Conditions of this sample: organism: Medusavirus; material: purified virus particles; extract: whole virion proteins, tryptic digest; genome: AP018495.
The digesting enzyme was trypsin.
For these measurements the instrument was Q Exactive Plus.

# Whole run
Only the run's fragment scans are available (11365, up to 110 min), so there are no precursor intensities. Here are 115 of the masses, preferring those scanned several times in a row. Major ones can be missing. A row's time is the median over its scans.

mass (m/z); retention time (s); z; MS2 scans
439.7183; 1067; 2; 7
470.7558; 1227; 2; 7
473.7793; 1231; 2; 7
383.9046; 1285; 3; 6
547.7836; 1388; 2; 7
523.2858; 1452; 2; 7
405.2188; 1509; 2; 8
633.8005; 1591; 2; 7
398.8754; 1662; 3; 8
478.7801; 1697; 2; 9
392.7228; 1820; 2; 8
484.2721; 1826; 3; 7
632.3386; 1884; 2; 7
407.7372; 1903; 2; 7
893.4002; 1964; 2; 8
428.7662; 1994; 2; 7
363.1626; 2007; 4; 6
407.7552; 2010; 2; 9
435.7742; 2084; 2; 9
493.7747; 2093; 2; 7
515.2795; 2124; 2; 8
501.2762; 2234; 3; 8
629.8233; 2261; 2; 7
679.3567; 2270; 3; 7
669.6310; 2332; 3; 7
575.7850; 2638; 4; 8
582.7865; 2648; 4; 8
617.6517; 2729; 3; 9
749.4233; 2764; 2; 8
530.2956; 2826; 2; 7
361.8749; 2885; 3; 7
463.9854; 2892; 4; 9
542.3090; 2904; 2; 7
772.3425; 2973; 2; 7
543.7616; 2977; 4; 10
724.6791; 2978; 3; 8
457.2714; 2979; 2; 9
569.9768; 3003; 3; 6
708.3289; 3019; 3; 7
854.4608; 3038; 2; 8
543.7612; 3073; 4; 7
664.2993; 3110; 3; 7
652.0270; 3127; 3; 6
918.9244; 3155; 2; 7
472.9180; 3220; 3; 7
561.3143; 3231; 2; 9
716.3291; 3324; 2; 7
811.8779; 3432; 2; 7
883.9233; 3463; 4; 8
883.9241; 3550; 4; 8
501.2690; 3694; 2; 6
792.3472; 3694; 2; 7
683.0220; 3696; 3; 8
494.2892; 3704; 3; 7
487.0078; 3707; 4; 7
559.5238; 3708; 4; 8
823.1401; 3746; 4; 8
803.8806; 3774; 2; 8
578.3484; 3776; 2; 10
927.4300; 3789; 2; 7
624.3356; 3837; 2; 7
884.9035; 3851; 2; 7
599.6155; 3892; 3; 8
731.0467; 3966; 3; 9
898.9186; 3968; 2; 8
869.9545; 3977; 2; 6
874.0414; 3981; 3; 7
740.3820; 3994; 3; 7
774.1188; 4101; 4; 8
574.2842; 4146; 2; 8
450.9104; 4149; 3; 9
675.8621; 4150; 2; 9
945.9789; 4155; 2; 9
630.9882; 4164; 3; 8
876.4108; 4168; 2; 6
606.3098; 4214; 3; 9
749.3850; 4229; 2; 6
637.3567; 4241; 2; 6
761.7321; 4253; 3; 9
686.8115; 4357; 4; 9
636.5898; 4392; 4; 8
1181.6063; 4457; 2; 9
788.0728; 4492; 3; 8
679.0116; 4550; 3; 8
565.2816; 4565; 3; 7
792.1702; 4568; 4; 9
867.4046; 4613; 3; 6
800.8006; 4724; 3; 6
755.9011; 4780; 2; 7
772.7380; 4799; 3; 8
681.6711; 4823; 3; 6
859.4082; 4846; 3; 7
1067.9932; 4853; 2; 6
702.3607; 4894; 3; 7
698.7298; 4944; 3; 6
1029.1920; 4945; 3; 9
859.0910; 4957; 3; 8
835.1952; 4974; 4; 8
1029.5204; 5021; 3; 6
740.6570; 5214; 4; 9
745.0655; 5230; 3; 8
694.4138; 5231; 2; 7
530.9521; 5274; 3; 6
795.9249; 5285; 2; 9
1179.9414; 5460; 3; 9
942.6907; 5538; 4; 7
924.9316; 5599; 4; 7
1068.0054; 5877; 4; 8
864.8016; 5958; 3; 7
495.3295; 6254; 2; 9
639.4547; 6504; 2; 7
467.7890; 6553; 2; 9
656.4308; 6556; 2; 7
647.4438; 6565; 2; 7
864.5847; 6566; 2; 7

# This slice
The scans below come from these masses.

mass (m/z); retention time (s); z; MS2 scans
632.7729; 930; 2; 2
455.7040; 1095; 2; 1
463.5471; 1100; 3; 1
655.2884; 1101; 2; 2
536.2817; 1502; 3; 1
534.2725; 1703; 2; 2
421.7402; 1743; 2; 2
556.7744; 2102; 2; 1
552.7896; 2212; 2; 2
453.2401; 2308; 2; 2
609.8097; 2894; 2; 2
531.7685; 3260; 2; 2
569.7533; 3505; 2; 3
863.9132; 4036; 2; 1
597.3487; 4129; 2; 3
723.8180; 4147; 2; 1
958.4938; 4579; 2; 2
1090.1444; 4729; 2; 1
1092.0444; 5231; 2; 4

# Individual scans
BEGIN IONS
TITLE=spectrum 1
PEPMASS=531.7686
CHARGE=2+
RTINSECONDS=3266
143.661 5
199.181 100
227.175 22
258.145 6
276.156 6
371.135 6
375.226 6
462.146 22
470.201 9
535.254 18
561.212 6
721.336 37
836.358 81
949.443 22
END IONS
Leading candidate: LLDWC(+57.02)VEK
Reliability: confident
Peaks accounted for:
y2 +EK 276.16
y3 +V 375.23
y4 +C(+57.02) 535.25
y5 +W 721.34
y6 +D 836.36
y7 +L 949.44
b2 +LL 227.18
y2-H2O 258.15
a2 199.18
internal DWC(+57.02) 462.15
internal DWC(+57.02)V 561.21

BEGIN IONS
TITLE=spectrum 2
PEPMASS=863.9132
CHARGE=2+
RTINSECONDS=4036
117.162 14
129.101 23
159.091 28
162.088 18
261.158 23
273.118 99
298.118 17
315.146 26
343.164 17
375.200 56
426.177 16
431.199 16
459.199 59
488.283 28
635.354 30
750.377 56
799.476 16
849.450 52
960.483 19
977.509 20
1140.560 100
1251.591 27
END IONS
Leading candidate: SGQWQYQVDFLNNK
Reliability: confident
Peaks accounted for:
y2 +NK 261.16
y3 +N 375.20
y4 +L 488.28
y5 +F 635.35
y6 +D 750.38
y7 +V 849.45
y8 +Q 977.51
y9 +Y 1140.56
b3 +SGQ 273.12
b4 +W 459.20
y1-H2O 129.10
y8-NH3 960.48
y10-NH3 1251.59
internal QW 315.15
internal QVD 343.16
imm W 159.09

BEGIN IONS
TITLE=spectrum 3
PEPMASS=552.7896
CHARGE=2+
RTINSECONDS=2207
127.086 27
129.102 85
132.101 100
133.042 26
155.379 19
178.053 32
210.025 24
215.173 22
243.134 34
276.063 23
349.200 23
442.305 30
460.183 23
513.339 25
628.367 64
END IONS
Leading candidate: KVTIADC(+57.02)GQL
Reliability: fairly confident
Peaks accounted for:
y1 +L 132.10
b4 442.31
b5 +A 513.34
b6 +D 628.37
y2-NH3 243.13
y4-NH3 460.18
internal DC(+57.02) 276.06
imm C(cam) 133.04

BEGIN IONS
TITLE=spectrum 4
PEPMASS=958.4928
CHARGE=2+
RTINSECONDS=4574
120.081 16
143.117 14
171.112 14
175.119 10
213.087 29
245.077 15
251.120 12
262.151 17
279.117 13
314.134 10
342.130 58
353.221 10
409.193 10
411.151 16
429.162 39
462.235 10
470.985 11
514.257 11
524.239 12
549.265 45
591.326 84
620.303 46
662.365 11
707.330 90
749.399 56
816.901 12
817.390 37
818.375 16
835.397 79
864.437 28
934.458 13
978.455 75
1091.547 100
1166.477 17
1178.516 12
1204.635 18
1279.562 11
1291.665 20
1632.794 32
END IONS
Leading candidate: GLLPDESILNDSAPATFR
Reliability: confident
Peaks accounted for:
y1 +R 175.12
y5 591.33
y6 +A 662.37
y7 +S 749.40
y9 +ND 978.46
y10 +L 1091.55
y11 +I 1204.64
y12 +S 1291.67
y15 +PDE 1632.79
y15++ 816.90
b2 +GL 171.11
a2 143.12
internal PD 213.09
internal DE 245.08
internal PDE 342.13
internal PDES 429.16
imm F 120.08

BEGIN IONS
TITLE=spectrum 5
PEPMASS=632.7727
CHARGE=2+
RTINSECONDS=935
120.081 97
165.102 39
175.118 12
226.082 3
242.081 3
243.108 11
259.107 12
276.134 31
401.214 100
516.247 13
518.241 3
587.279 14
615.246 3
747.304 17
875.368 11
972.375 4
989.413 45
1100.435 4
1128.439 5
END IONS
Leading candidate: FQNQC(+57.02)ADPER
Reliability: confident
Peaks accounted for:
y1 +R 175.12
y3 +PE 401.21
y4 +D 516.25
y5 +A 587.28
y6 +C(+57.02) 747.30
y7 +Q 875.37
y8 +N 989.41
b2 +FQ 276.13
b4 +NQ 518.24
y8-NH3 972.38
y9-NH3 1100.44
b2-NH3 259.11
internal QN 243.11
imm F 120.08

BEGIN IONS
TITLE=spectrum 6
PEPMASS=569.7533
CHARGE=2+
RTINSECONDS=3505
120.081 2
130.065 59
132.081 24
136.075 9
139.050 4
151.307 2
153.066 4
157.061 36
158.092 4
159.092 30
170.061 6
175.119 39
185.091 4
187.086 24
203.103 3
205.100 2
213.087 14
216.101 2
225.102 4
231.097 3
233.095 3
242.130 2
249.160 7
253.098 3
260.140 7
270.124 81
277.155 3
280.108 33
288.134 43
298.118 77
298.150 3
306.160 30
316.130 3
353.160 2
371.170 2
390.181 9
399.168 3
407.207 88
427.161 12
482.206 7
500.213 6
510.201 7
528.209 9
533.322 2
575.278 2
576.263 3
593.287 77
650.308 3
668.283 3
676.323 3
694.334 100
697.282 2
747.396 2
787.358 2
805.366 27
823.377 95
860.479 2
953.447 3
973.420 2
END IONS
Leading candidate: EWETWTMR
Reliability: confident
Peaks accounted for:
y1 +R 175.12
y2 +M 306.16
y3 +T 407.21
y4 +W 593.29
y5 +T 694.33
y6 +E 823.38
b2 +EW 316.13
y1-NH3 158.09
y3-NH3 390.18
y4-H2O 575.28
y4-NH3 576.26
y5-H2O 676.32
y6-H2O 805.37
b2-H2O 298.12
b3-H2O 427.16
b4-H2O 528.21
a2 288.13
internal ET-CO 203.10
internal TM-CO 205.10
internal ET-H2O 213.09
internal ET 231.10
internal TM 233.10
imm W 159.09

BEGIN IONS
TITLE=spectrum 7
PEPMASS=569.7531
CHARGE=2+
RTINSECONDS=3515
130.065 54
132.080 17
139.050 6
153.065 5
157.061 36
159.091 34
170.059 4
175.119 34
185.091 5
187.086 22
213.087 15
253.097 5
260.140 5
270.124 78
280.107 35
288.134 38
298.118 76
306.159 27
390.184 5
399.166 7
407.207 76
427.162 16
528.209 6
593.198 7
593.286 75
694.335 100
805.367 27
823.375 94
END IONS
Same precursor as scan 6 and at about the same time. The peaks in common include scan 6's y1, y2, y3, y4, y5 and y6.
Leading candidate: EWETWTMR
Reliability: confident
Peaks accounted for:
y1 +R 175.12
y2 +M 306.16
y3 +T 407.21
y4 +W 593.29
y5 +T 694.34
y6 +E 823.38
y3-NH3 390.18
y6-H2O 805.37
b2-H2O 298.12
b3-H2O 427.16
b4-H2O 528.21
a2 288.13
imm W 159.09

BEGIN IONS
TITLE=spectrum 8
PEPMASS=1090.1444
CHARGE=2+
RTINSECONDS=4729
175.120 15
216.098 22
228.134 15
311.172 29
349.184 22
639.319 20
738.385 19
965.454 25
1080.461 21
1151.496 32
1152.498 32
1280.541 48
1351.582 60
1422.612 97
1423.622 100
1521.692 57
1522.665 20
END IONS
Leading candidate: unassigned

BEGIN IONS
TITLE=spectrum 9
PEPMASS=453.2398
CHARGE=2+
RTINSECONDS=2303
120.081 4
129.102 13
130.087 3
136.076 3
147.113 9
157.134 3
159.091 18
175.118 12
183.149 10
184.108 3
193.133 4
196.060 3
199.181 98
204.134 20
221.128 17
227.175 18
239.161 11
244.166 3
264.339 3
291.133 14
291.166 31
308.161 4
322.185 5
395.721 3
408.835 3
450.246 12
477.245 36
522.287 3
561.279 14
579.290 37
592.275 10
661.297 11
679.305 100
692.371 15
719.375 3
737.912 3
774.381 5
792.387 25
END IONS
Leading candidate: LLSDWSGK
Reliability: confident
Peaks accounted for:
y1 +K 147.11
y2 +G 204.13
y3 +S 291.17
y4 +W 477.25
y5 +D 592.28
y6 +S 679.31
y7 +L 792.39
b2 +LL 227.18
y1-H2O 129.10
y1-NH3 130.09
y6-H2O 661.30
y7-H2O 774.38
a2 199.18
imm W 159.09

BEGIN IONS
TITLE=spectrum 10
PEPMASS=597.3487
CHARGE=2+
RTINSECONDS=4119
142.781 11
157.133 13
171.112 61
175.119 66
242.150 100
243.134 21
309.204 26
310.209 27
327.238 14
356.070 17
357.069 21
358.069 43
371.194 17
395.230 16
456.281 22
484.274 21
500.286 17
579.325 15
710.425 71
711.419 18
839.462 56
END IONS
Leading candidate: GLALEIPPLDR
Reliability: confident
Peaks accounted for:
y1 +R 175.12
y4 +PLD 500.29
y6 +IP 710.43
y7 +E 839.46
b2 +GL 171.11
b3 +A 242.15
b5 +LE 484.27
y5-H2O 579.33
a5 456.28
internal LE 243.13

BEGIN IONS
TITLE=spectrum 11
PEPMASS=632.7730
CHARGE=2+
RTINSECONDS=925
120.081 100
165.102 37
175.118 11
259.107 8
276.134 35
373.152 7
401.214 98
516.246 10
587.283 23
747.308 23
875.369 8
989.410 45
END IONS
The same precursor as scan 5 and at about the same time. Shared peaks include that scan's b2, y1, y3, y4, y5, y6, y7 and y8.
Leading candidate: FQNQC(+57.02)ADPER
Reliability: confident
Peaks accounted for:
y1 +R 175.12
y3 +PE 401.21
y4 +D 516.25
y5 +A 587.28
y6 +C(+57.02) 747.31
y7 +Q 875.37
y8 +N 989.41
b2 +FQ 276.13
b2-NH3 259.11
b3-NH3 373.15
imm F 120.08

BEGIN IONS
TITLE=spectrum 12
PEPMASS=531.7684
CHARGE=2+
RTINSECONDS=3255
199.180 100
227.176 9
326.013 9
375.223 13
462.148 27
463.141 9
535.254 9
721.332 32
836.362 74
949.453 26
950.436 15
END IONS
Same precursor as scan 1 and at about the same time. The peaks in common include that scan's b2, y3, y4, y5, y6 and y7.
Leading candidate: LLDWC(+57.02)VEK
Reliability: confident
Peaks accounted for:
y3 +VEK 375.22
y4 +C(+57.02) 535.25
y5 +W 721.33
y6 +D 836.36
y7 +L 949.45
b2 +LL 227.18
a2 199.18
internal DWC(+57.02) 462.15

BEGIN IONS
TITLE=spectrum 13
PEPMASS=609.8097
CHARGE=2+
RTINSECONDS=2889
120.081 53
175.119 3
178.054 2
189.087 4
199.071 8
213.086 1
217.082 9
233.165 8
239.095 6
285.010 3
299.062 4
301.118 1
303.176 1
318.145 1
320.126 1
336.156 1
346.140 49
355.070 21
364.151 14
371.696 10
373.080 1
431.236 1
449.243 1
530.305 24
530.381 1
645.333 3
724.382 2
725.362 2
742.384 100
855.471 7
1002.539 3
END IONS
Leading candidate: DTFIPDVQQR
Reliability: confident
Peaks accounted for:
y1 +R 175.12
y2 +Q 303.18
y3 +Q 431.24
y4 +V 530.31
y5 +D 645.33
y6 +P 742.38
y6++ 371.70
y7 +I 855.47
y8 +F 1002.54
b2 +DT 217.08
b3 +F 364.15
y6-H2O 724.38
y6-NH3 725.36
b2-H2O 199.07
b3-H2O 346.14
a2 189.09
a3 336.16
internal PD 213.09
imm F 120.08

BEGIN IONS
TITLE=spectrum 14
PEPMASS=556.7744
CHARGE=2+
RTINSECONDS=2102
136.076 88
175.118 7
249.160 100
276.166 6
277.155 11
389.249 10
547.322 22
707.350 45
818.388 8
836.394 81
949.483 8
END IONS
Leading candidate: YLEC(+57.02)SALTR
Reliability: confident
Peaks accounted for:
y1 +R 175.12
y2 +T 276.17
y3 +L 389.25
y5 +SA 547.32
y6 +C(+57.02) 707.35
y7 +E 836.39
y8 +L 949.48
b2 +YL 277.16
y7-H2O 818.39
a2 249.16
imm Y 136.08

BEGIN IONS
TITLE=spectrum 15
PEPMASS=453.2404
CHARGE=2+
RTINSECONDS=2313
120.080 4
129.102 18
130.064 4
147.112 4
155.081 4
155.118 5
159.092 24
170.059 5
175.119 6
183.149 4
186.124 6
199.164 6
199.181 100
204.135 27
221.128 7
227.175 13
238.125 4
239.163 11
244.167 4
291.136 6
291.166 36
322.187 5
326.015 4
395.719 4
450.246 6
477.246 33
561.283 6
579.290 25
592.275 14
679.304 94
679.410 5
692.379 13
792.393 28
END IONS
Same precursor as scan 9 and at about the same time. The peaks in common include that scan's b2, y1, y2, y3, y4, y5, y6 and y7.
Leading candidate: LLSDWSGK
Reliability: confident
Peaks accounted for:
y1 +K 147.11
y2 +G 204.14
y3 +S 291.17
y4 +W 477.25
y5 +D 592.28
y6 +S 679.30
y7 +L 792.39
b2 +LL 227.18
y1-H2O 129.10
y2-H2O 186.12
a2 199.18
imm W 159.09

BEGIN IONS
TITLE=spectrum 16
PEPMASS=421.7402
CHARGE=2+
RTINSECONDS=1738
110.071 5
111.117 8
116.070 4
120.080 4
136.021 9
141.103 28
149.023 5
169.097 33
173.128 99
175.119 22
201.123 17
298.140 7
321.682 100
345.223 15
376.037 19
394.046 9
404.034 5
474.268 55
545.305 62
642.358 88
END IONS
Leading candidate: SLPAEIGR
Reliability: fairly confident
Peaks accounted for:
y1 +R 175.12
y3 +IG 345.22
y4 +E 474.27
y5 +A 545.31
y6 +P 642.36
y6++ 321.68
b2 +SL 201.12
a2 173.13
internal PA-CO 141.10
internal PA 169.10
internal PAE 298.14

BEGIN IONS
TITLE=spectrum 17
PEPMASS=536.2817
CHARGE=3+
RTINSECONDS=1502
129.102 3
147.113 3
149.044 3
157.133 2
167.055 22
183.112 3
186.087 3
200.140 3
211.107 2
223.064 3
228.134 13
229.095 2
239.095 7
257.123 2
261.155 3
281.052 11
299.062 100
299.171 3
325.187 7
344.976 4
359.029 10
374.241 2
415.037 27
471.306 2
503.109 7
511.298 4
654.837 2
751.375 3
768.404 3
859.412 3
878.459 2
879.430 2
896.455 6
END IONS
Leading candidate: LNAANNLQQEHLNK
Reliability: confident
Peaks accounted for:
y1 +K 147.11
y2 +N 261.16
y3 +L 374.24
y4 +H 511.30
y6 +QE 768.40
y7 +Q 896.46
y11++ 654.84
b2 +LN 228.13
b3 +A 299.17
y1-H2O 129.10
y6-NH3 751.38
y7-H2O 878.46
y7-NH3 879.43
b2-NH3 211.11
a2 200.14

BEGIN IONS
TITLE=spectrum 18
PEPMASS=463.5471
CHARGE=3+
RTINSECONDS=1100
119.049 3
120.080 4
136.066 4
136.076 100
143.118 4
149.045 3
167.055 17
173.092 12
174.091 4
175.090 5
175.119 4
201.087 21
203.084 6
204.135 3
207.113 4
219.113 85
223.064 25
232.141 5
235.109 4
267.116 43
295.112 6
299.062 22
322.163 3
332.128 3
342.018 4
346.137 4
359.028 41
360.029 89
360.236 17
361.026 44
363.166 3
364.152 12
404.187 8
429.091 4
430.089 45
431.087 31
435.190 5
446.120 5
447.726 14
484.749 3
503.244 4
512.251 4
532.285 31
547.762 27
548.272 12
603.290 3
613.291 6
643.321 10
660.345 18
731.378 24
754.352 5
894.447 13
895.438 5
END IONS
Leading candidate: YMAEYAQGDGRK
Reliability: confident
Peaks accounted for:
y3 +GRK 360.24
y5 +GD 532.29
y6 +Q 660.35
y7 +A 731.38
y8 +Y 894.45
y8++ 447.73
y9++ +E 512.25
y10++ +A 547.76
y11++ +M 613.29
b2 +YM 295.11
y6-NH3 643.32
y6-NH3++ 322.16
y9-H2O++ 503.24
a2 267.12
internal MAE 332.13
internal YAQ 363.17
internal AEY 364.15
internal AEYA 435.19
imm Y 136.08

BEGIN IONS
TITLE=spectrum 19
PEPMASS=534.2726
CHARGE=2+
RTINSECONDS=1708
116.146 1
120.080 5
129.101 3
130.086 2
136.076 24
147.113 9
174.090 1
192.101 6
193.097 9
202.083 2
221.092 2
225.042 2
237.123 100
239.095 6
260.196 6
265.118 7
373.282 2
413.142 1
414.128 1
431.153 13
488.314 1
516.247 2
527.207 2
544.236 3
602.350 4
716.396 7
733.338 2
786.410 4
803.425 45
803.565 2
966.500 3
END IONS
Leading candidate: TYSNNDILK
Reliability: confident
Peaks accounted for:
y1 +K 147.11
y2 +L 260.20
y3 +I 373.28
y5 +ND 602.35
y6 +N 716.40
y7 +S 803.43
b2 +TY 265.12
y1-H2O 129.10
y1-NH3 130.09
a2 237.12
internal SN 202.08
internal SNND 431.15
imm Y 136.08

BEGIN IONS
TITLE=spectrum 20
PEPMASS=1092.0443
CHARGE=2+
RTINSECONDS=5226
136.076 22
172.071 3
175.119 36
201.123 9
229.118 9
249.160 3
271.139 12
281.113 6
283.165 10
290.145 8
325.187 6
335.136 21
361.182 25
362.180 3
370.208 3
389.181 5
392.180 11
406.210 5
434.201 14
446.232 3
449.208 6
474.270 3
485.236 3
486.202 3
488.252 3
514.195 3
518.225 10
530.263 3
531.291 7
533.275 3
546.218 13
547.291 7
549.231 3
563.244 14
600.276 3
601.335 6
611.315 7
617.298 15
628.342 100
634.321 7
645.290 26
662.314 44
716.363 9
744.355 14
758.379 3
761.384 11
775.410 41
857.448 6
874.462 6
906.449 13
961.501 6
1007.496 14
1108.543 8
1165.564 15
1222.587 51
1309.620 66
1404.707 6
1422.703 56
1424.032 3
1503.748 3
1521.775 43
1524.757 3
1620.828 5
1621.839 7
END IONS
Leading candidate: DLYGNVVLSGGTTMFPGIADR
Reliability: confident
Peaks accounted for:
y1 +R 175.12
y2 +D 290.15
y3 +A 361.18
y4 +I 474.27
y5 +G 531.29
y6 +P 628.34
y7 +F 775.41
y8 +M 906.45
y9 +T 1007.50
y10 +T 1108.54
y11 +G 1165.56
y12 +G 1222.59
y13 +S 1309.62
y14 +L 1422.70
y15 +V 1521.78
y16 +V 1620.83
b2 +DL 229.12
b3 +Y 392.18
b4 +G 449.21
b5 +N 563.24
b6 +V 662.31
b7 +V 761.38
b8 +L 874.46
b9 +S 961.50
y6-NH3 611.32
y7-NH3 758.38
y15-H2O 1503.75
b5-NH3 546.22
b6-NH3 645.29
b7-NH3 744.36
b8-NH3 857.45
a2 201.12
a6 634.32
internal GN 172.07
internal GNV 271.14
internal YGN 335.14
internal GNVV 370.21
internal YGNV 434.20
imm Y 136.08
y16 13C 1621.84

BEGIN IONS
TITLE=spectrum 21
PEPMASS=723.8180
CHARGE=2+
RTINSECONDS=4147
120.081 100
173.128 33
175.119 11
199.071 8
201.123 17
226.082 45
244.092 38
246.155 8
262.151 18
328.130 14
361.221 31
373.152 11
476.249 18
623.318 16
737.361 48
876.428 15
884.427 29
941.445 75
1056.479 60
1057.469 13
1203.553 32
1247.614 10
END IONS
Leading candidate: ENFDGFNFDVSR
Reliability: confident
Peaks accounted for:
y1 +R 175.12
y2 +S 262.15
y3 +V 361.22
y4 +D 476.25
y5 +F 623.32
y6 +N 737.36
y7 +F 884.43
y8 +G 941.45
y9 +D 1056.48
y10 +F 1203.55
b2 +EN 244.09
b2-H2O 226.08
b3-H2O 373.15
imm F 120.08

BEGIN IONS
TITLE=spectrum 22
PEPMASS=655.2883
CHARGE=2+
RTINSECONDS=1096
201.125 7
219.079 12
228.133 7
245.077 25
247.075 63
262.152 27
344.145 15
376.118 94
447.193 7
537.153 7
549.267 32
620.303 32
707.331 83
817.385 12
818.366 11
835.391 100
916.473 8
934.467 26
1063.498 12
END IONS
Leading candidate: unknown

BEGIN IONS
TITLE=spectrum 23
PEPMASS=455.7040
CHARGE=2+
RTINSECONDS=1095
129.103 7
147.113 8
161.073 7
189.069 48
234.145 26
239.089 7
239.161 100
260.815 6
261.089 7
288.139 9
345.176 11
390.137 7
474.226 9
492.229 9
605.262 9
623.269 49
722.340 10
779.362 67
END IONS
Leading candidate: MGVMEESK
Reliability: confident
Peaks accounted for:
y1 +K 147.11
y2 +S 234.15
y4 +EE 492.23
y5 +M 623.27
y6 +V 722.34
y7 +G 779.36
b2 +MG 189.07
b3 +V 288.14
y1-H2O 129.10
y3-H2O 345.18
y5-H2O 605.26
a2 161.07
internal ME 261.09

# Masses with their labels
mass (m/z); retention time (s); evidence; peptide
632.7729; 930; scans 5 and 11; FQNQC(+57.02)ADPER
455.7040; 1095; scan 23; MGVMEESK
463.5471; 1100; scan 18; YMAEYAQGDGRK
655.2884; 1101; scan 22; unassigned
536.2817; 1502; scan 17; LNAANNLQQEHLNK
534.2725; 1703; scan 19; TYSNNDILK
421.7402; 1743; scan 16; SLPAEIGR
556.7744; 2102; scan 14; YLEC(+57.02)SALTR
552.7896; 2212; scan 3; KVTIADC(+57.02)GQL
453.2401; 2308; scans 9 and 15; LLSDWSGK
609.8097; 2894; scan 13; DTFIPDVQQR
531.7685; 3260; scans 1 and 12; LLDWC(+57.02)VEK
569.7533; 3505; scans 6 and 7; EWETWTMR
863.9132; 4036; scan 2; SGQWQYQVDFLNNK
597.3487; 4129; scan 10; GLALEIPPLDR
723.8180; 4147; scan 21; ENFDGFNFDVSR
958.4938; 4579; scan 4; GLLPDESILNDSAPATFR
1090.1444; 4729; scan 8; unassigned
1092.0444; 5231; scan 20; DLYGNVVLSGGTTMFPGIADR